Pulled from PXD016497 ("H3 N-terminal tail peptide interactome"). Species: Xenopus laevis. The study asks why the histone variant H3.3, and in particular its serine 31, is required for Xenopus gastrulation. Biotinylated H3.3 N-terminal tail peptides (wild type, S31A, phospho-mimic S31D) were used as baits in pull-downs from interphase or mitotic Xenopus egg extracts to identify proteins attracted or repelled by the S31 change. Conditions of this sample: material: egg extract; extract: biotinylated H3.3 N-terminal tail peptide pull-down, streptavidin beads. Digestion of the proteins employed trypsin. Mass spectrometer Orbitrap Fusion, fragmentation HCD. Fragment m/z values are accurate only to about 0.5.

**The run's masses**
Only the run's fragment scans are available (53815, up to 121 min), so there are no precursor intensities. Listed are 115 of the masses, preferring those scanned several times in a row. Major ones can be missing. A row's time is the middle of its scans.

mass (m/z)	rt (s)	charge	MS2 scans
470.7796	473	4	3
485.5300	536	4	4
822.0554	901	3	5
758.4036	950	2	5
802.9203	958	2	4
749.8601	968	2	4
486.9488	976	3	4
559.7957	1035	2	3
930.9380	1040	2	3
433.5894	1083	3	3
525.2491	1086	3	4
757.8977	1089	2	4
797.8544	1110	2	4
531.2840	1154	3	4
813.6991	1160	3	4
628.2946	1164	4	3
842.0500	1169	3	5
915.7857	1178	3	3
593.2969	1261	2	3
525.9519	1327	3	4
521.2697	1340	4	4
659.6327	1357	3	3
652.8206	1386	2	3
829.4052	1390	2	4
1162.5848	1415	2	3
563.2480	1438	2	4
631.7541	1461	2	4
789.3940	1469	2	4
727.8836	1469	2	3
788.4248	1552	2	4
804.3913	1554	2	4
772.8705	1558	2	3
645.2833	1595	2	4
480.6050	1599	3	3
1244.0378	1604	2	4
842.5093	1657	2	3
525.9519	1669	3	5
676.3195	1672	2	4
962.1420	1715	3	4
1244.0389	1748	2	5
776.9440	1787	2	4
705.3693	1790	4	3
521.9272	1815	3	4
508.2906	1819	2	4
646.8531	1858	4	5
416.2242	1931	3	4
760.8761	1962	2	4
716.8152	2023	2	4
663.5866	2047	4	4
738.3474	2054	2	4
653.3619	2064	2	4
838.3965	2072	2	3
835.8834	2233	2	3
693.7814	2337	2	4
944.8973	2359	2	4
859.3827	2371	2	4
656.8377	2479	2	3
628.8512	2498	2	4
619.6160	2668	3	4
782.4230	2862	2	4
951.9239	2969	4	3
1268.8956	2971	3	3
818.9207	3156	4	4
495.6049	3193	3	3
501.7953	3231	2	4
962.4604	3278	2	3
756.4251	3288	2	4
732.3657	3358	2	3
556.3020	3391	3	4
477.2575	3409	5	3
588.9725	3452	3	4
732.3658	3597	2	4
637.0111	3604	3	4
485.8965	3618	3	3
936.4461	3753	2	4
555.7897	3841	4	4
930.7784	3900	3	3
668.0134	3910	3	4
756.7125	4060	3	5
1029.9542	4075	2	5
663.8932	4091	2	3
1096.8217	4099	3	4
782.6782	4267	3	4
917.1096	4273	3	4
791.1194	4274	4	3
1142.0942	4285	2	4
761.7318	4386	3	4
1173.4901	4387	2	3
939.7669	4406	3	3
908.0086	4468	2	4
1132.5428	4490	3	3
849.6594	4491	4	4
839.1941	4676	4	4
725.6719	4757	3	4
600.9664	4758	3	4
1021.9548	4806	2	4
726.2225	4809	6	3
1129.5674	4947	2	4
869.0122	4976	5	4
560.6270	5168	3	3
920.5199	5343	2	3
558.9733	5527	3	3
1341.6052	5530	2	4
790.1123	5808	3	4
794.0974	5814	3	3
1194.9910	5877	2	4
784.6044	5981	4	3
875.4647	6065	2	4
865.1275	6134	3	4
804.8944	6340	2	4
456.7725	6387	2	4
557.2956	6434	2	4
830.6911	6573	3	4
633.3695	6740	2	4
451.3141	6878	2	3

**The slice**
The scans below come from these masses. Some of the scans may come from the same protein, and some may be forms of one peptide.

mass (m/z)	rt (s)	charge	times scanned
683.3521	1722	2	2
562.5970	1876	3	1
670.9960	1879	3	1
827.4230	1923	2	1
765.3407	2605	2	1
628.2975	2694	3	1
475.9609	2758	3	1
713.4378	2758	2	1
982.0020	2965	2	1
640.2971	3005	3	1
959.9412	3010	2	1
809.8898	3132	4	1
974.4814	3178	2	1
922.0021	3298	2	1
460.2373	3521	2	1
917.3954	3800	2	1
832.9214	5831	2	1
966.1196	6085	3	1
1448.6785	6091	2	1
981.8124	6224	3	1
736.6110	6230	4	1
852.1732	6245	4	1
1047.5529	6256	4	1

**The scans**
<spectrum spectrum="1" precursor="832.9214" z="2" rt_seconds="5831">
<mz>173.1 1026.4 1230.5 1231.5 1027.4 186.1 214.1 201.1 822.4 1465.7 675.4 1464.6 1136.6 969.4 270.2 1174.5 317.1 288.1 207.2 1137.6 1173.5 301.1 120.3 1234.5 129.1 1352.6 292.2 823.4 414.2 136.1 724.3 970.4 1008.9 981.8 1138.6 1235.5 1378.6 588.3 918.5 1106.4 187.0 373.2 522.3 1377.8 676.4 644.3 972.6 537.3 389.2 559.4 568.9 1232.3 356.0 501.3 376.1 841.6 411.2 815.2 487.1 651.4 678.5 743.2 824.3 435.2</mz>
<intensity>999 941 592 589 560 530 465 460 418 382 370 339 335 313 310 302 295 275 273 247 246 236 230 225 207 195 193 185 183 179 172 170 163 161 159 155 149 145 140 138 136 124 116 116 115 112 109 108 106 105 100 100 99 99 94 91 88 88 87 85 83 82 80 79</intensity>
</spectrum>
Explained peaks: 301.1 is y3 +GPK, 414.2 is y4 +L, 501.3 is y5 +S, 588.3 is y6 +S, 675.4 is y7 +S, 822.4 is y8 +F, 969.4 is y9 +F, 1026.4 is y10 +G, 1173.5 is y11 +F, 1230.5 is y12 +G, 1464.6 is y14 +SF, 201.1 is b2 +TV, 288.1 is b3 +S, 435.2 is b4 +F, 129.1 is y1-H2O, 270.2 is b3-H2O, 173.1 is a2, 676.4 is y7+i, 823.4 is y8+i, 970.4 is y9+i, 1027.4 is y10+i, 1465.7 is y14+i
First choice: TVSFGFGFFSSSLGPK
Est. probability: 0.99
Source protein: Arachidonate 12-lipoxygenase, 12R type S homeolog (alox12b.S, Q5FWK8)

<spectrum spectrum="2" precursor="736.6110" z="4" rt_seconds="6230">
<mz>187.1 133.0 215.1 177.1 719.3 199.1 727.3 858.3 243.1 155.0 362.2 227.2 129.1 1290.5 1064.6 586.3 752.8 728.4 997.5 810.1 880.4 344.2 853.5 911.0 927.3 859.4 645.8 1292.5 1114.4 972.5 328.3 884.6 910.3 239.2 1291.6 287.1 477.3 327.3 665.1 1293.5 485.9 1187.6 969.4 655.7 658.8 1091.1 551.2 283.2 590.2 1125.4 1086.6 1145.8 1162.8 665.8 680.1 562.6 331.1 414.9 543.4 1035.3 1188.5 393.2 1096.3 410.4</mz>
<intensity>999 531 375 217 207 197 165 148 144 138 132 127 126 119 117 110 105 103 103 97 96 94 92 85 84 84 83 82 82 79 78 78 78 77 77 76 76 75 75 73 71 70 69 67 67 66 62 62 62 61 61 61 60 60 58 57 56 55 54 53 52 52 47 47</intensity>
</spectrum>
Explained peaks: 362.2 is y3 +SQK, 477.3 is y4 +D, 239.2 is y4^2, 590.2 is y5 +L, 727.3 is y6 +H, 1086.6 is y9 +DIM, 1187.6 is y10 +T, 1290.5 is y11 +C, 645.8 is y11^2, 752.8 is y13^2 +DV, 969.4 is y17^2, 215.1 is b2 +TL, 328.3 is b3 +L, 1064.6 is b10, 129.1 is y1-H2O, 344.2 is y3-H2O, 187.1 is a2, 1188.5 is y10+i
First choice: TLLIVSHDQGFLDDVCTDIMHLDSQK
Est. probability: 0.99
Source protein: ATP-binding cassette sub-family F member 1 (abcf1.L, Q66J73)

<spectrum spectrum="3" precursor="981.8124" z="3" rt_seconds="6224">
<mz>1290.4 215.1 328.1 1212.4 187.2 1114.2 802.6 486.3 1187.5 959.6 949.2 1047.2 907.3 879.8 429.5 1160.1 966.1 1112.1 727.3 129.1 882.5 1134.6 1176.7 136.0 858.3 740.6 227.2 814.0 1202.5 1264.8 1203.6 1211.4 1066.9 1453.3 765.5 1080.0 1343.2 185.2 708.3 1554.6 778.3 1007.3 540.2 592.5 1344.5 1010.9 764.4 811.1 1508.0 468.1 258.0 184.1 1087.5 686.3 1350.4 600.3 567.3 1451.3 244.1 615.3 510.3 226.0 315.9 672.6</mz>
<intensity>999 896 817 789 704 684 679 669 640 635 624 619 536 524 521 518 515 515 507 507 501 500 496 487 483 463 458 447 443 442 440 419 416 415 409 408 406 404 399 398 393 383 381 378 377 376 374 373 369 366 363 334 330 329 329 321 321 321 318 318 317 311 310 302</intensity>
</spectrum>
The same neutral mass as scan 2, at another charge and at about the same time. The peaks in common include scan 2's b2, b3, y6, y10 and y11.
Explained peaks: 727.3 is y6, 858.3 is y7 +M, 1187.5 is y10 +TDI, 1290.4 is y11 +C, 1202.5 is y21^2, 215.1 is b2 +TL, 328.1 is b3 +L, 764.4 is b7, 1554.6 is b14, 778.3 is b14^2
First choice: TLLIVSHDQGFLDDVCTDIMHLDSQK
Est. probability: 0.99
Source protein: ATP-binding cassette sub-family F member 1 (abcf1.L, Q66J73)

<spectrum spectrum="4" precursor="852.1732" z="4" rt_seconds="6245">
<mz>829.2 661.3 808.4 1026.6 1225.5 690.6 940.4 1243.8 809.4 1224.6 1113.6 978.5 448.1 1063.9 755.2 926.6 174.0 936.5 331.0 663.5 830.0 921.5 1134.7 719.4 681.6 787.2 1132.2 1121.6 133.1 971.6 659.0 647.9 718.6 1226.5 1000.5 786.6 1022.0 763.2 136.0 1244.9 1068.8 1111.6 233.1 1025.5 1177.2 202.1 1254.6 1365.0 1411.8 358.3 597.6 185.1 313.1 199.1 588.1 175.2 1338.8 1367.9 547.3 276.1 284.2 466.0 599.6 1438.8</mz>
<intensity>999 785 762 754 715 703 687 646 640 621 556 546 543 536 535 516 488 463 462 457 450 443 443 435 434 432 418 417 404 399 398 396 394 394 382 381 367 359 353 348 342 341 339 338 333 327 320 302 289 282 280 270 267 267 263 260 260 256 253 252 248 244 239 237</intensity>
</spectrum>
Explained peaks: 276.1 is y2 +TR, 448.1 is y4 +AT, 547.3 is y5 +V, 661.3 is y6 +N, 808.4 is y7 +F, 921.5 is y8 +I, 1121.6 is y10 +AE, 1224.6 is y11 +C, 926.6 is y16^2, 1068.8 is y18^2 +HF, 202.1 is b2 +NS, 331.0 is b3 +E, 690.6 is b17^3, 829.2 is b21^3, 185.1 is b2-NH3, 313.1 is b3-H2O, 588.1 is b5-H2O, 174.0 is a2, 136.0 is immonium Y
First choice: NSEFQVHEIVSHFLYTHLCAEIFNVATTR
Est. probability: 0.99
Source protein: Arachidonate 12-lipoxygenase, 12R type S homeolog (alox12b.S, Q5FWK8)

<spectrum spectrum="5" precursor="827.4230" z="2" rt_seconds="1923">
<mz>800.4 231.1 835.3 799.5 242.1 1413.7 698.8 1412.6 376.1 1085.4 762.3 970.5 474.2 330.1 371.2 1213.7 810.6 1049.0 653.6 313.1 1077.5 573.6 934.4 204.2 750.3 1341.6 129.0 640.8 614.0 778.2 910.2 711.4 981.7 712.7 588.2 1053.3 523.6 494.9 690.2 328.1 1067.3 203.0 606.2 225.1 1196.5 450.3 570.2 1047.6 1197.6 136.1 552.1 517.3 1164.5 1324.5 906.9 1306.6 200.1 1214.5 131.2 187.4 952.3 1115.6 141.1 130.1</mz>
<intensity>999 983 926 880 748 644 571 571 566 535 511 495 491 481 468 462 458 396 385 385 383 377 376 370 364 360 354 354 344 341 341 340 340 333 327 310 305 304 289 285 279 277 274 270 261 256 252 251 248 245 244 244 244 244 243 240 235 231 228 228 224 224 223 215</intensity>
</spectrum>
Explained peaks: 371.2 is y3 +HSK, 474.2 is y4 +C, 800.4 is y7 +NIV, 450.3 is y8^2 +V, 970.5 is y9 +A, 1085.4 is y10 +D, 1213.7 is y11 +Q, 1341.6 is y12 +Q, 1412.6 is y13 +A, 242.1 is b2 +LQ, 313.1 is b3 +A, 129.0 is y1-H2O, 1196.5 is y11-NH3, 1324.5 is y12-NH3, 225.1 is b2-NH3, 552.1 is b5-NH3, 1197.6 is y11-NH3+i, 1214.5 is y11+i
First choice: LQAQQDAVNIVCHSK
Est. probability: 0.99
Source protein: 26S proteasome non-ATPase regulatory subunit 4 (psmd4.L, A0A1L8FDD6)

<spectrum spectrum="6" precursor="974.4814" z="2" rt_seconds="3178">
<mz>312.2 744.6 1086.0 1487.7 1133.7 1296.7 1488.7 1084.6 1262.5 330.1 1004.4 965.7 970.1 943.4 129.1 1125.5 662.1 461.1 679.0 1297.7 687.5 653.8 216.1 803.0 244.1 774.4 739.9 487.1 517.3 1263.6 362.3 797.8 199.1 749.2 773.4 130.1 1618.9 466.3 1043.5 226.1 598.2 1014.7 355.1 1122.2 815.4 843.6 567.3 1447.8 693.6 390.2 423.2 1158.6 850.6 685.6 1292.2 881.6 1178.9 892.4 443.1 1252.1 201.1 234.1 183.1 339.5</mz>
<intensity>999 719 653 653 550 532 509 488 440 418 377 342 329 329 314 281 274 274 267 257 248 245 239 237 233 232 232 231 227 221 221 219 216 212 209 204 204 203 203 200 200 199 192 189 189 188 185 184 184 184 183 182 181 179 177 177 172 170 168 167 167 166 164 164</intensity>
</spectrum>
Explained peaks: 234.1 is y2 +SK, 362.3 is y3 +Q, 774.4 is y7, 1004.4 is y9 +TE, 1133.7 is y10 +E, 567.3 is y10^2, 1262.5 is y11 +E, 1487.7 is y13 +PQ, 744.6 is y13^2, 1618.9 is y14 +M, 201.1 is b2 +IS, 330.1 is b3 +E, 815.4 is b7, 129.1 is y1-H2O, 216.1 is y2-H2O, 183.1 is b2-H2O, 312.2 is b3-H2O, 443.1 is b4-H2O or y4-H2O, 461.1 is b4 or y4, 965.7 is p-H2O^2, 1263.6 is y11+i, 1488.7 is y13+i
First choice: ISEMPQEETELTVVQSK
Est. probability: 0.99
Source protein: Bromodomain-containing protein 4A (brd4-a, Q08D75)

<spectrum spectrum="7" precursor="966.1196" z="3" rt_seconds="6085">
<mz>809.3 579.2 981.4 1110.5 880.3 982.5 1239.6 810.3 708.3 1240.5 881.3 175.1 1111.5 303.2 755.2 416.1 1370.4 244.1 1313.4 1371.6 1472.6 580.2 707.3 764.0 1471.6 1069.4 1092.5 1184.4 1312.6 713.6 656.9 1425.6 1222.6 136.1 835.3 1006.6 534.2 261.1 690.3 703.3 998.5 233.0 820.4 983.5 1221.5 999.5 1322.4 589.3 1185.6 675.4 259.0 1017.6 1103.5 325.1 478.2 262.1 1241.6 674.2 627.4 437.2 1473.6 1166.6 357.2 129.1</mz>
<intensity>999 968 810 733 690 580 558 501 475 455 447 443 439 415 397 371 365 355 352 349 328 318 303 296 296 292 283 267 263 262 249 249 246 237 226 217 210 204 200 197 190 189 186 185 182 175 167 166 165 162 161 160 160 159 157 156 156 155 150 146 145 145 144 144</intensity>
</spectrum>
Explained peaks: 175.1 is y1 +R, 303.2 is y2 +Q, 416.1 is y3 +L, 708.3 is y5 +EY, 809.3 is y6 +T, 880.3 is y7 +A, 981.4 is y8 +T, 1110.5 is y9 +E, 1239.6 is y10 +E, 1370.4 is y11 +M, 1471.6 is y12 +T, 233.0 is b4^2, 707.3 is b6 +NQ, 835.3 is b7 +Q, 998.5 is b8 +Y, 1069.4 is b9 +A, 1184.4 is b10 +D, 1312.6 is b11 +Q, 656.9 is b11^2, 1425.6 is b12 +L, 713.6 is b12^2, 764.0 is b13^2 +T, 1092.5 is y9-H2O, 1221.5 is y10-H2O, 1166.6 is b10-H2O, 820.4 is b14-H2O^2, 437.2 is a4, 579.2 is y4 or b5, 690.3 is y5-H2O or b6-NH3, 136.1 is immonium Y, 810.3 is y6+i, 881.3 is y7+i, 982.5 is y8+i, 1111.5 is y9+i, 1185.6 is b10+i, 1240.5 is y10+i, 1371.6 is y11+i, 1472.6 is y12+i
First choice: IGFFNQQYADQLTMEETATEYLQR
Est. probability: 0.99
Source protein: ATP-binding cassette sub-family F member 1 (abcf1.L, Q66J73)

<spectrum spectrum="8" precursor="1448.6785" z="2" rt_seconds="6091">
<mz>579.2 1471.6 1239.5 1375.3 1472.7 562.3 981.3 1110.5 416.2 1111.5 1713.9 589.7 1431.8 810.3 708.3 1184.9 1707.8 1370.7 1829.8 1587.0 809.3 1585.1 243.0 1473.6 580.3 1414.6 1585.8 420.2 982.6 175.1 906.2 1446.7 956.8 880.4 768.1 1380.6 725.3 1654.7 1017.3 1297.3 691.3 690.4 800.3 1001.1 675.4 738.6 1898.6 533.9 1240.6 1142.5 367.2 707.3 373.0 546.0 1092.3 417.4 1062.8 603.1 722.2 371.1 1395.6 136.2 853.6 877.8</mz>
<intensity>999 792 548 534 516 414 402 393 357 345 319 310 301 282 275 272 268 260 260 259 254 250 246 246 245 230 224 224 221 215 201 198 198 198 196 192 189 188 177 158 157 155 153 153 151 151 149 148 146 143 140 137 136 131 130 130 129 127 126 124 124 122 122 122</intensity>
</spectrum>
The same neutral mass as scan 7, at another charge and at about the same time. Shared peaks include that scan's y3, y5, y6, y7, y9, y10, y11 and y12.
Explained peaks: 175.1 is y1 +R, 416.2 is y3 +LQ, 708.3 is y5 +EY, 809.3 is y6 +T, 880.4 is y7 +A, 1110.5 is y9 +ET, 1239.5 is y10 +E, 1370.7 is y11 +M, 1471.6 is y12 +T, 707.3 is b6, 691.3 is y5-NH3, 562.3 is b5-NH3 or y4-NH3, 579.2 is y4 or b5, 690.4 is b6-NH3 or y5-H2O, 981.3 is y8 or b8-NH3, 136.2 is immonium Y, 417.4 is y3+i, 1111.5 is y9+i, 1240.6 is y10+i, 1472.7 is y12+i
First choice: IGFFNQQYADQLTMEETATEYLQR
Est. probability: 0.99
Source protein: ATP-binding cassette sub-family F member 1 (abcf1.L, Q66J73)

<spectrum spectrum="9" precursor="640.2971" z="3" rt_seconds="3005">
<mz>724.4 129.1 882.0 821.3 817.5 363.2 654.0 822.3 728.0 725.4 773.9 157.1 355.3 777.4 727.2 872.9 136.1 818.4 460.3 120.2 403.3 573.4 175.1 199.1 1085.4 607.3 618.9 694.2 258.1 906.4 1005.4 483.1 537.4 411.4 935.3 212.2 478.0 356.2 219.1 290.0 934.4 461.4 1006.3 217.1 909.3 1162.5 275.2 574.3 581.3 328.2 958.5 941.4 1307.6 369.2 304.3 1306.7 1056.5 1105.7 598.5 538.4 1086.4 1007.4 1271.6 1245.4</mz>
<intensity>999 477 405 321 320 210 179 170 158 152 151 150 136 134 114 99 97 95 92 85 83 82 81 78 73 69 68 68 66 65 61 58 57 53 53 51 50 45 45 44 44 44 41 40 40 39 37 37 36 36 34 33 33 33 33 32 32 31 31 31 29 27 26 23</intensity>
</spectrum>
Explained peaks: 175.1 is y1 +R, 363.2 is y3 +GM, 607.3 is y5 +ED, 304.3 is y5^2, 537.4 is y8^2 +FYR, 618.9 is y9^2 +Y, 724.4 is y11^2 +PN, 773.9 is y12^2 +V, 817.5 is y13^2 +S, 882.0 is y14^2 +E, 157.1 is b2 +GV, 460.3 is y4-H2O, 909.3 is y7-NH3, 355.3 is b4-H2O, 129.1 is a2, 258.1 is a3, 872.9 is b15^2 or y14-H2O^2, 120.2 is immonium F, 136.1 is immonium Y, 356.2 is b4-H2O+i
First choice: GVESVPNYFYREDGMR
Est. probability: 0.99
Source protein: a variant or close relative of Arachidonate 12-lipoxygenase, 12R type S homeolog (alox12b.S, Q5FWK8)

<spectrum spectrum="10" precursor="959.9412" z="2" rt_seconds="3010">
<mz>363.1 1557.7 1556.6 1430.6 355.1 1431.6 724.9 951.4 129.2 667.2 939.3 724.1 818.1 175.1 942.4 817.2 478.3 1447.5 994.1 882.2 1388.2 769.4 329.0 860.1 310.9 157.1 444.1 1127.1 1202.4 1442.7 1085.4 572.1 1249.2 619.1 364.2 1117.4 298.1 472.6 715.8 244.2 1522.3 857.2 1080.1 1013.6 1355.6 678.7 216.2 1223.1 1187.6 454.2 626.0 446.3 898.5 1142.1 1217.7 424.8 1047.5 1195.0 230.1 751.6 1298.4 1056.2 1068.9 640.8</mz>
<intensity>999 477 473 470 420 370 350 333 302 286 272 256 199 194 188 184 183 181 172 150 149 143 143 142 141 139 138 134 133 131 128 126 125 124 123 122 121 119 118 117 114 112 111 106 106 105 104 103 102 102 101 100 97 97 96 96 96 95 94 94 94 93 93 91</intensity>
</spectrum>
Same neutral mass as scan 9, at another charge and at about the same time. Shared peaks include scan 9's b2, y1, y3, y9^2, y13^2 and y14^2.
Explained peaks: 175.1 is y1 +R, 363.1 is y3 +GM, 478.3 is y4 +D, 619.1 is y9^2, 1447.5 is y11 +PN, 817.2 is y13^2 +SV, 882.2 is y14^2 +E, 157.1 is b2 +GV, 1556.6 is b13, 1430.6 is y11-NH3, 355.1 is b4-H2O, 454.2 is b5-H2O, 129.2 is a2, 444.1 is a5, 364.2 is y3+i, 1431.6 is y11-NH3+i, 1557.7 is b13+i
First choice: GVESVPNYFYREDGMR
Est. probability: 0.90
Source protein: a variant or close relative of Arachidonate 12-lipoxygenase, 12R type S homeolog (alox12b.S, Q5FWK8)

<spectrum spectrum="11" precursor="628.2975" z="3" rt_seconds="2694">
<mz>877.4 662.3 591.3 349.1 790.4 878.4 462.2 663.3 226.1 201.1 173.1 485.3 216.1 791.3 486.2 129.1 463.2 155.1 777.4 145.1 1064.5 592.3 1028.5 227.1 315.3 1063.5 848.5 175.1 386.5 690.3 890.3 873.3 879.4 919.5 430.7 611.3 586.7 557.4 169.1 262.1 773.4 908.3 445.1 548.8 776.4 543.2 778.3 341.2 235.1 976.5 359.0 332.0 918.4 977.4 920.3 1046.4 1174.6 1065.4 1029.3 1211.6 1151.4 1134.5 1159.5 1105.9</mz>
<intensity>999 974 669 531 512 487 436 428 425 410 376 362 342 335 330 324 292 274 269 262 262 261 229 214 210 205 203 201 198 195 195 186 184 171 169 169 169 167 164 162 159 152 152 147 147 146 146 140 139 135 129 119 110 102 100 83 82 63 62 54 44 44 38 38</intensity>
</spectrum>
Explained peaks: 175.1 is y1 +R, 262.1 is y2 +S, 349.1 is y3 +S, 462.2 is y4 +L, 591.3 is y5 +E, 662.3 is y6 +A, 790.4 is y7 +Q, 877.4 is y8 +S, 976.5 is y9 +V, 1063.5 is y10 +S, 173.1 is b2 +AT, 315.3 is b4 +AA, 611.3 is b12^2, 773.4 is y7-NH3, 155.1 is b2-H2O, 226.1 is b3-H2O, 145.1 is a2, 216.1 is a3, 592.3 is y5+i, 791.3 is y7+i, 878.4 is y8+i, 977.4 is y9+i
First choice: ATAAENDFSVSQAELSSR
Est. probability: 0.99
Source protein: ATP-binding cassette sub-family F member 1 (abcf1.L, Q66J73)

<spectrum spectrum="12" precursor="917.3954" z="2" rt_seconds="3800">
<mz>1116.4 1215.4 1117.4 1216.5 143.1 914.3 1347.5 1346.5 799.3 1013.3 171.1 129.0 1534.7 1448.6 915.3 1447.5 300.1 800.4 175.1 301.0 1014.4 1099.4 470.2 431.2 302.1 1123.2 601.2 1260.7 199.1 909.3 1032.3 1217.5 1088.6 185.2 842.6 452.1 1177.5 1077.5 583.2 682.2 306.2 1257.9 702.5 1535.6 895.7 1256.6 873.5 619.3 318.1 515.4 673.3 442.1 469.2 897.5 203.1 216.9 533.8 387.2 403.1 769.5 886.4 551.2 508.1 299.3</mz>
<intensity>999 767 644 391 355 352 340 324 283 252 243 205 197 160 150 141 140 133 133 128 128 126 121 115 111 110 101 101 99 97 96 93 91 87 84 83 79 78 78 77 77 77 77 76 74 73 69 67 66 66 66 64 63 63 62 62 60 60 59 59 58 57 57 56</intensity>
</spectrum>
Explained peaks: 175.1 is y1 +R, 306.2 is y2 +M, 469.2 is y3 +Y, 799.3 is y6 +NSE, 914.3 is y7 +D, 1013.3 is y8 +V, 1116.4 is y9 +C, 1215.4 is y10 +V, 1346.5 is y11 +M, 1447.5 is y12 +T, 1534.7 is y13 +S, 171.1 is b2 +GL, 300.1 is b3 +E, 387.2 is b4 +S, 619.3 is b6 +TM, 452.1 is y3-NH3, 1099.4 is y9-NH3, 470.2 is b5-H2O, 601.2 is b6-H2O, 1347.5 is b13-H2O, 143.1 is a2, 800.4 is y6+i, 915.3 is y7+i, 1014.4 is y8+i, 1117.4 is y9+i, 1216.5 is y10+i, 1448.6 is y12+i, 1535.6 is y13+i
First choice: GLESTMVCVDNSEYMR
Est. probability: 0.99
Source protein: 26S proteasome non-ATPase regulatory subunit 4 (psmd4.L, A0A1L8FDD6)

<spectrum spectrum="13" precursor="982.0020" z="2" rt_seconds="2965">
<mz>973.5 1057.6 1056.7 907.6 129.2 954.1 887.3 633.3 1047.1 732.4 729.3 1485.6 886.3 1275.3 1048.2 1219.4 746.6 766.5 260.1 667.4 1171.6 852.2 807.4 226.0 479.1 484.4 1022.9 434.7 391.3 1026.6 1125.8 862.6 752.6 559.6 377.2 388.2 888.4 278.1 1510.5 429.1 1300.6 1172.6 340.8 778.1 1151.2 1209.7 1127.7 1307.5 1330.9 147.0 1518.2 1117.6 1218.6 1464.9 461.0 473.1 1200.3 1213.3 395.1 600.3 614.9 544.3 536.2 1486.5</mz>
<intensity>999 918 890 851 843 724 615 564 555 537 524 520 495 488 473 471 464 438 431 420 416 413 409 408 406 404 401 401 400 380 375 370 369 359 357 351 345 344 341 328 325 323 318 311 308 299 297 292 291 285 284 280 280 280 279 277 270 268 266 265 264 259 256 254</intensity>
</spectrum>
Explained peaks: 147.0 is y1 +K, 278.1 is y2 +M, 391.3 is y3 +L, 633.3 is y5 +QN, 732.4 is y6 +V, 1056.7 is y9 +PNI, 1171.6 is y10 +D, 807.4 is y14^2, 479.1 is b4, 536.2 is b5 +G, 907.6 is b8 +QKD, 1330.9 is b12, 129.2 is y1-H2O, 260.1 is y2-H2O, 1172.6 is y10+i
First choice: TFTEGQKDPNIVQNLMK
Est. probability: 0.99
Source protein: Calcium-binding protein p26olf (s100a11.L, Q6I803)

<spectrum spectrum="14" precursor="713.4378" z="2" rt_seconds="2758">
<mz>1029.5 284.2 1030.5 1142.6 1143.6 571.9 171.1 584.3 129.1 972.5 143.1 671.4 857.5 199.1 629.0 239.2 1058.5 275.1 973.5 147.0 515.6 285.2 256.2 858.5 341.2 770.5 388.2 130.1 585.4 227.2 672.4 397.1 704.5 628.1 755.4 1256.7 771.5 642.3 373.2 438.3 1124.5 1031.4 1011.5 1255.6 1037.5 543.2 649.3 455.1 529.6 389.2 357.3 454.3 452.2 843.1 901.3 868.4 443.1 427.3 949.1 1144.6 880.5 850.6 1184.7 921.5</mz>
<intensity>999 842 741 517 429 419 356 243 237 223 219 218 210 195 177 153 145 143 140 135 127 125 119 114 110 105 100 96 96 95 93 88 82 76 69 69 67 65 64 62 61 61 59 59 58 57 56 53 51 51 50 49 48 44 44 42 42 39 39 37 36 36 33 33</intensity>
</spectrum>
Explained peaks: 147.0 is y1 +K, 275.1 is y2 +K, 388.2 is y3 +I, 584.3 is y5 +PV, 671.4 is y6 +S, 770.5 is y7 +V, 857.5 is y8 +S, 972.5 is y9 +D, 1029.5 is y10 +G, 515.6 is y10^2, 1142.6 is y11 +L, 571.9 is y11^2, 1255.6 is y12 +I, 171.1 is b2 +GI, 284.2 is b3 +I, 397.1 is b4 +L, 454.3 is b5 +G, 755.4 is b8 +DSV, 129.1 is y1-H2O, 1011.5 is y10-H2O, 1124.5 is y11-H2O, 921.5 is b10-H2O, 143.1 is a2, 256.2 is a3, 704.5 is p-H2O^2, 585.4 is y5+i, 672.4 is y6+i, 771.5 is y7+i, 858.5 is y8+i, 973.5 is y9+i, 1030.5 is y10+i, 1143.6 is y11+i
First choice: GIILGDSVSPVIKK
Est. probability: 0.99
Source protein: Arachidonate 12-lipoxygenase, 12R type S homeolog (alox12b.S, Q5FWK8)

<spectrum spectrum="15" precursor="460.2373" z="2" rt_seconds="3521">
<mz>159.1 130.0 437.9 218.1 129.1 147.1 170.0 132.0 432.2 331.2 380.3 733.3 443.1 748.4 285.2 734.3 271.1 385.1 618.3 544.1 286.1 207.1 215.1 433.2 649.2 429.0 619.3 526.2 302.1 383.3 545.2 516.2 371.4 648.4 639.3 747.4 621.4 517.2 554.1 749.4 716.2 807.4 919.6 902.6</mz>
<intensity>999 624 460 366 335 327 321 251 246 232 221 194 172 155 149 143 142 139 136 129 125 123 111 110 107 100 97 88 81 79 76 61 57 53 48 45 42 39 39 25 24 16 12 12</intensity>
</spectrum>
Explained peaks: 147.1 is y1 +K, 218.1 is y2 +A, 331.2 is y3 +L, 432.2 is y4 +T, 618.3 is y5 +W, 733.3 is y6 +D, 302.1 is b2 +WD, 129.1 is y1-H2O, 130.0 is y1-NH3, 716.2 is y6-NH3
First choice: WDWTLAK
Est. probability: 0.95
Source protein: Arachidonate 12-lipoxygenase, 12R type S homeolog (alox12b.S, Q5FWK8)

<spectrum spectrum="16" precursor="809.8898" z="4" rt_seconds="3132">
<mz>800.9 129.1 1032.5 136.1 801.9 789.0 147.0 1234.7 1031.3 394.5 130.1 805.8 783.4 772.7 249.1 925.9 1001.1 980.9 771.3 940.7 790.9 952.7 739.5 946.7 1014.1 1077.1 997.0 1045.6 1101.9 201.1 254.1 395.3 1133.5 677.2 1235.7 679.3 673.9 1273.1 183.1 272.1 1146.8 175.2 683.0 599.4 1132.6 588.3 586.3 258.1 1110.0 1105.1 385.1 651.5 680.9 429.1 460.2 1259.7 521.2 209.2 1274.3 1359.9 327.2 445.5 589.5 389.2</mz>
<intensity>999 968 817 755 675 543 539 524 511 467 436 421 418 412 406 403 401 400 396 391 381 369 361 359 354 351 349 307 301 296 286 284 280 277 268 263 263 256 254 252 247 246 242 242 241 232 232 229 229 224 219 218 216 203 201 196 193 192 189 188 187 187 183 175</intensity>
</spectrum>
Explained peaks: 147.0 is y1 +K, 783.4 is y15^2, 1133.5 is y24^2, 258.1 is b2 +QE, 521.2 is b9^2, 771.3 is b15^2, 129.1 is y1-H2O
First choice: QEEEARRAAAASAAEAGITSTTGDDSDEALLK as its M+2 isotope
Est. probability: 0.35
Also possible: other, 0.65
Source protein: 26S proteasome non-ATPase regulatory subunit 4 (psmd4.L, A0A1L8FDD6), if the peptide is right

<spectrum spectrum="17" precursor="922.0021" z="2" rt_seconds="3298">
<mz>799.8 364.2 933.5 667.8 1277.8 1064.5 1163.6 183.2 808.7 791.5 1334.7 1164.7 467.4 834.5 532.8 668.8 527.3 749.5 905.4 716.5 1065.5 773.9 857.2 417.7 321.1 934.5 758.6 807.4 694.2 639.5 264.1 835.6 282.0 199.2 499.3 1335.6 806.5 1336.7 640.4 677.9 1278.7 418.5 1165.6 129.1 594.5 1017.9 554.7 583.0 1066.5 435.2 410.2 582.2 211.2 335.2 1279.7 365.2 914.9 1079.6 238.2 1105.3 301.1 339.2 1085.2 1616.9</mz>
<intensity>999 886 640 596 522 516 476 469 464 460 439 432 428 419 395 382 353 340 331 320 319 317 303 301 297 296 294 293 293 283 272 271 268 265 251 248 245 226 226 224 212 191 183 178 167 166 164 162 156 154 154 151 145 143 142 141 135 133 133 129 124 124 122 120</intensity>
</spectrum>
Explained peaks: nothing assigned
First choice: none found

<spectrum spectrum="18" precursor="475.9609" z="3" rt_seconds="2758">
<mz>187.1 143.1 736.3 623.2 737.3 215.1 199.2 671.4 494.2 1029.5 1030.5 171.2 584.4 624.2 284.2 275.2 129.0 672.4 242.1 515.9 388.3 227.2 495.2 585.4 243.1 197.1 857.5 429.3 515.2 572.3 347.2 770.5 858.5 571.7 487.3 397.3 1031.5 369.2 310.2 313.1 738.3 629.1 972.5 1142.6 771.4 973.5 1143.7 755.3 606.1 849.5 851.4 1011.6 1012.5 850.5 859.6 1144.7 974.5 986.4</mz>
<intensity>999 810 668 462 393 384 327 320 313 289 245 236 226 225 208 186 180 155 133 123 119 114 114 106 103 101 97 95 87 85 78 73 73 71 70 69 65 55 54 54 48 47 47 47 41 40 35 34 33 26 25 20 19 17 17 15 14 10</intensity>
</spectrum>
Same neutral mass as scan 14, at another charge and at about the same time. The peaks in common include scan 14's y6, y7, y8, y9, y10, y10^2, y11 and y11^2.
Explained peaks: 275.2 is y2 +KK, 388.3 is y3 +I, 487.3 is y4 +V, 584.4 is y5 +P, 671.4 is y6 +S, 770.5 is y7 +V, 857.5 is y8 +S, 429.3 is y8^2, 972.5 is y9 +D, 1029.5 is y10 +G, 515.2 is y10^2, 1142.6 is y11 +L, 571.7 is y11^2, 171.2 is b2 +GI, 284.2 is b3 +I, 397.3 is b4 +L, 199.2 is b4^2, 755.3 is b8, 129.0 is y1-H2O, 1011.6 is y10-H2O, 143.1 is a2, 585.4 is y5+i, 672.4 is y6+i, 771.4 is y7+i, 1143.7 is y11+i
First choice: GIILGDSVSPVIKK
Est. probability: 0.99
Source protein: Arachidonate 12-lipoxygenase, 12R type S homeolog (alox12b.S, Q5FWK8)

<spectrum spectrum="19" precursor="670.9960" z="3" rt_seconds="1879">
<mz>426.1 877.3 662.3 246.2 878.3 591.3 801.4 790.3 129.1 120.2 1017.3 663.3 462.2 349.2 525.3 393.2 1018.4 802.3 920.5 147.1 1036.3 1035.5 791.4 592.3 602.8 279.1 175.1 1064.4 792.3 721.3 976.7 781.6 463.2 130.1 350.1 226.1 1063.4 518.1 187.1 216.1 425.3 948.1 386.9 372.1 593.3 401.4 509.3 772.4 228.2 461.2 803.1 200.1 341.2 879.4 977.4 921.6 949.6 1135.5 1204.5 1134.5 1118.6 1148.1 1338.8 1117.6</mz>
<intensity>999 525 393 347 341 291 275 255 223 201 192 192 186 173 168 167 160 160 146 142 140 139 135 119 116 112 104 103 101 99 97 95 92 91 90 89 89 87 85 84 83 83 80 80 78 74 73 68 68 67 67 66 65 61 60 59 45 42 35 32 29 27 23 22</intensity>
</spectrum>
Relative to scan 11, this peptide measures about 128.10 Da heavier. Recurring here: scan 11's y1, y3, y4, y5, y6, y7, y8 and y10.
Explained peaks: 175.1 is y1 +R, 349.2 is y3 +SS, 462.2 is y4 +L, 591.3 is y5 +E, 662.3 is y6 +A, 790.3 is y7 +Q, 877.3 is y8 +S, 1063.4 is y10 +SV, 200.1 is b2 +KA, 372.1 is b4 +TA, 187.1 is b4^2, 801.4 is b8, 401.4 is b8^2, 1035.5 is b10 +FS, 518.1 is b10^2, 1134.5 is b11 +V, 772.4 is y7-H2O, 425.3 is b5-H2O, 426.1 is b5-NH3, 509.3 is b10-H2O^2, 1117.6 is b11-NH3, 1204.5 is b12-NH3, 592.3 is y5+i, 791.4 is y7+i, 802.3 is b8+i, 878.3 is y8+i
First choice: KATAAENDFSVSQAELSSR
Est. probability: 0.99
Source protein: ATP-binding cassette sub-family F member 1 (abcf1.L, Q66J73)

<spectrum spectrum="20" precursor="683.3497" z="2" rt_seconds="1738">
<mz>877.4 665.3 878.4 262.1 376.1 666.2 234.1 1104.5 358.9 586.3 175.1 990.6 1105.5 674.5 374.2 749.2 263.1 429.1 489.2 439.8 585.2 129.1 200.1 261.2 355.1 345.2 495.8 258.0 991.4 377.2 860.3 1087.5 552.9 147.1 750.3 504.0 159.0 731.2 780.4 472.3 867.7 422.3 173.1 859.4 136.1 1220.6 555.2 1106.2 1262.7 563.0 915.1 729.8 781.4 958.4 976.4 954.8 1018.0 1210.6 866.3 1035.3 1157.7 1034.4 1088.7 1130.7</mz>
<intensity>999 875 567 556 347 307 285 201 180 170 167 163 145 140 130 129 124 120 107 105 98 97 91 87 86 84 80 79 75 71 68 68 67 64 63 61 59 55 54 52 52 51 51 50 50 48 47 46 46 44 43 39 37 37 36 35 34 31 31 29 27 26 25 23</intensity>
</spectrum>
Explained peaks: 147.1 is y1 +K, 374.2 is y3 +AR, 780.4 is y6 +YQD, 877.4 is y7 +P, 990.6 is y8 +L, 495.8 is y8^2, 1104.5 is y9 +N, 552.9 is y9^2, 262.1 is b2 +NF, 376.1 is b3 +N, 586.3 is b5 +LP, 749.2 is b6 +Y, 129.1 is y1-H2O, 1087.5 is y9-NH3, 358.9 is b3-NH3, 234.1 is a2, 489.2 is y4 or b4, 674.5 is p-H2O^2, 136.1 is immonium Y, 377.2 is b3+i, 750.3 is b6+i, 878.4 is y7+i, 991.4 is y8+i, 1088.7 is y9-NH3+i, 1105.5 is y9+i
First choice: NFNLPYQDARK
Est. probability: 0.99
Source protein: ATP-binding cassette sub-family F member 1 (abcf1.L, Q66J73)

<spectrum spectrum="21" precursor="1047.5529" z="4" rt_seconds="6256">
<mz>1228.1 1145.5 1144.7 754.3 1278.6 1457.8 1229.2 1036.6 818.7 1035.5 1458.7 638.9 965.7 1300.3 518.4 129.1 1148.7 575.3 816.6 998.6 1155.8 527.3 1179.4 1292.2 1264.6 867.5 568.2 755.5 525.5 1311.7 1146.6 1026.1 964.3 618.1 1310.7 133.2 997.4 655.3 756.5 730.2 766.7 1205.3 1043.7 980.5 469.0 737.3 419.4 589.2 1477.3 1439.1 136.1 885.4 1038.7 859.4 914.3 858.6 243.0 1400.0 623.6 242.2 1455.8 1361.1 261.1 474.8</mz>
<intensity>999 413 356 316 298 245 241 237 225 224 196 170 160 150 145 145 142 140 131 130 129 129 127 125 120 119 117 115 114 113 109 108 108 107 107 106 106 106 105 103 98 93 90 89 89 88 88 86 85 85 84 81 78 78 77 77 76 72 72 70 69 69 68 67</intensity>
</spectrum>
Explained peaks: 1144.7 is y9, 1457.8 is y12 +PTD, 859.4 is y14^2 +FL, 1179.4 is y20^2, 1228.1 is y21^2 +P, 1278.6 is y22^2 +T, 1292.2 is y34^3, 655.3 is b6, 754.3 is b7 +V, 1035.5 is b10 +PIA, 518.4 is b10^2, 1148.7 is b11 +I, 638.9 is b12^2 +Q, 816.6 is b15^2 +LNQ, 129.1 is y1-H2O, 737.3 is b7-NH3, 1458.7 is y12+i
First choice: SPQDKVVPIAIQLNQTPGEENPIFLPTDPKWDWTLAK as its M+1 isotope
Est. probability: 0.85
Also possible: other, 0.15
Source protein: Arachidonate 12-lipoxygenase, 12R type S homeolog (alox12b.S, Q5FWK8)

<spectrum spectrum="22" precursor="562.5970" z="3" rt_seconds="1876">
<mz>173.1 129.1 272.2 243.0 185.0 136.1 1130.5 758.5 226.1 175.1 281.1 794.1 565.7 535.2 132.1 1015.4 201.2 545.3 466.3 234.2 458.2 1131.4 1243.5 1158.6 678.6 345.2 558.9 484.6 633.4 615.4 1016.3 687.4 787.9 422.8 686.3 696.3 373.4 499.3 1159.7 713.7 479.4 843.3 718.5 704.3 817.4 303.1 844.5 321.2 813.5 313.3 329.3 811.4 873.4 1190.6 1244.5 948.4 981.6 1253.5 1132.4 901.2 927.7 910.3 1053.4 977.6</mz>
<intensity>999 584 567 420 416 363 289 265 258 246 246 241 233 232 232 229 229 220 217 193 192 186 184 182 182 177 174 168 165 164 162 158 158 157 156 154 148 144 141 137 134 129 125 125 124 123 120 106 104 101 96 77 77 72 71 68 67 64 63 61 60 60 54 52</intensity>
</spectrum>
Explained peaks: 175.1 is y1 +R, 303.1 is y2 +K, 466.3 is y3 +Y, 696.3 is y5 +DD, 1015.4 is y8 +GDF, 1130.5 is y9 +D, 565.7 is y9^2, 1243.5 is y10 +I, 686.3 is y11^2 +Q, 458.2 is y11^3, 201.2 is b2 +TV, 499.3 is y8-H2O^2, 173.1 is a2, 843.3 is b8 or y6, 136.1 is immonium Y, 1016.3 is y8+i, 1131.4 is y9+i, 1244.5 is y10+i
First choice: TVNQIDGDFDDYKR
Est. probability: 0.99
Source protein: ATP-binding cassette sub-family F member 1 (abcf1.L, Q66J73)

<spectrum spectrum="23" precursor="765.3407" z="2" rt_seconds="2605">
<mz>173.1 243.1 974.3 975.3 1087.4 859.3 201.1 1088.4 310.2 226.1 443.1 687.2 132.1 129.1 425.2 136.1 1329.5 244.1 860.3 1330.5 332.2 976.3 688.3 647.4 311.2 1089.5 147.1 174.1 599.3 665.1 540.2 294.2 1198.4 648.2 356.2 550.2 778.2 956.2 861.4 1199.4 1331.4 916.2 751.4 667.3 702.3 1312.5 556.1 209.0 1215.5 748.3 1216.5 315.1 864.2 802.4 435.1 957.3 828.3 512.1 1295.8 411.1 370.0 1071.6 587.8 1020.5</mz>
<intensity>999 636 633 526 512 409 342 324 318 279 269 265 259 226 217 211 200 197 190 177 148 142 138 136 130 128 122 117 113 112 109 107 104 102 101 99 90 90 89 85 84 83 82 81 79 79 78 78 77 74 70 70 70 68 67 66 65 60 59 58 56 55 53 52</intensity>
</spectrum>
Relative to scan 22, the neutral mass is about 156.10 Da lighter. Recurring here: scan 22's b2. Moved by the same mass: scan 22's y2 to 147.1 (y1 here), y3 to 310.2 (y2 here), y5 to 540.2 (y4 here), y8 to 859.3 (y7 here), y9 to 974.3 (y8 here).
Explained peaks: 147.1 is y1 +K, 310.2 is y2 +Y, 540.2 is y4 +DD, 687.2 is y5 +F, 802.4 is y6 +D, 859.3 is y7 +G, 974.3 is y8 +D, 1087.4 is y9 +I, 1215.5 is y10 +Q, 1329.5 is y11 +N, 201.1 is b2 +TV, 315.1 is b3 +N, 443.1 is b4 +Q, 129.1 is y1-H2O, 1198.4 is y10-NH3, 599.3 is y10-H2O^2, 1312.5 is y11-NH3, 173.1 is a2, 425.2 is y3 or b4-H2O, 136.1 is immonium Y, 688.3 is y5+i, 860.3 is y7+i, 1088.4 is y9+i, 1199.4 is y10-NH3+i, 1216.5 is y10+i, 1330.5 is y11+i
First choice: TVNQIDGDFDDYK
Est. probability: 0.99
Source protein: ATP-binding cassette sub-family F member 1 (abcf1.L, Q66J73)

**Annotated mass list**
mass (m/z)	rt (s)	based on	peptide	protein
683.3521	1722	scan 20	NFNLPYQDARK	abcf1.L
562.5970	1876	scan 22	TVNQIDGDFDDYKR	abcf1.L
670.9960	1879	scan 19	KATAAENDFSVSQAELSSR	abcf1.L
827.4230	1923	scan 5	LQAQQDAVNIVCHSK	psmd4.L
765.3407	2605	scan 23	TVNQIDGDFDDYK	abcf1.L
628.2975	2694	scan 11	ATAAENDFSVSQAELSSR	abcf1.L
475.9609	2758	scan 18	GIILGDSVSPVIKK	alox12b.S
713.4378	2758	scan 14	GIILGDSVSPVIKK	alox12b.S
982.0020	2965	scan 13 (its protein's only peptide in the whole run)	TFTEGQKDPNIVQNLMK	s100a11.L (rests on one peptide)
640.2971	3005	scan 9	GVESVPNYFYREDGMR	a variant or close relative of alox12b.S
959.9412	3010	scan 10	GVESVPNYFYREDGMR	a variant or close relative of alox12b.S
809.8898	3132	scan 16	QEEEARRAAAASAAEAGITSTTGDDSDEALLK as its M+2 isotope (only a guess)	psmd4.L, if the peptide is right
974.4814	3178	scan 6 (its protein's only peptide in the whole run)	ISEMPQEETELTVVQSK	brd4-a (rests on one peptide)
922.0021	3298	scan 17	unassigned	-
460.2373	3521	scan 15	WDWTLAK	alox12b.S
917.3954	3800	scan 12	GLESTMVCVDNSEYMR	psmd4.L
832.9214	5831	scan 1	TVSFGFGFFSSSLGPK	alox12b.S
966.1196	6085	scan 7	IGFFNQQYADQLTMEETATEYLQR	abcf1.L
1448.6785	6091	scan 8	IGFFNQQYADQLTMEETATEYLQR	abcf1.L
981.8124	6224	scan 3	TLLIVSHDQGFLDDVCTDIMHLDSQK	abcf1.L
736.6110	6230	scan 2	TLLIVSHDQGFLDDVCTDIMHLDSQK	abcf1.L
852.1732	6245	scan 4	NSEFQVHEIVSHFLYTHLCAEIFNVATTR	alox12b.S
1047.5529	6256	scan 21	SPQDKVVPIAIQLNQTPGEENPIFLPTDPKWDWTLAK as its M+1 isotope	alox12b.S

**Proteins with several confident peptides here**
- Scans 1, 4, 9, 10, 14, 15, 18 and 21: 6 peptides of Arachidonate 12-lipoxygenase, 12R type S homeolog (alox12b.S, Q5FWK8) or of its close relatives.
- Scans 2, 3, 7, 8, 11, 19, 20, 22 and 23: 7 peptides of ATP-binding cassette sub-family F member 1 (abcf1.L, Q66J73). These scans cover residues 317-335, 541-566, 731-765 and 857-870 of its 888 residues.
- Scans 5 and 12: 2 peptides of 26S proteasome non-ATPase regulatory subunit 4 (psmd4.L, A0A1L8FDD6). These scans cover residues 2-17 and 26-40 of its 377 residues. Scan 16 may belong here too.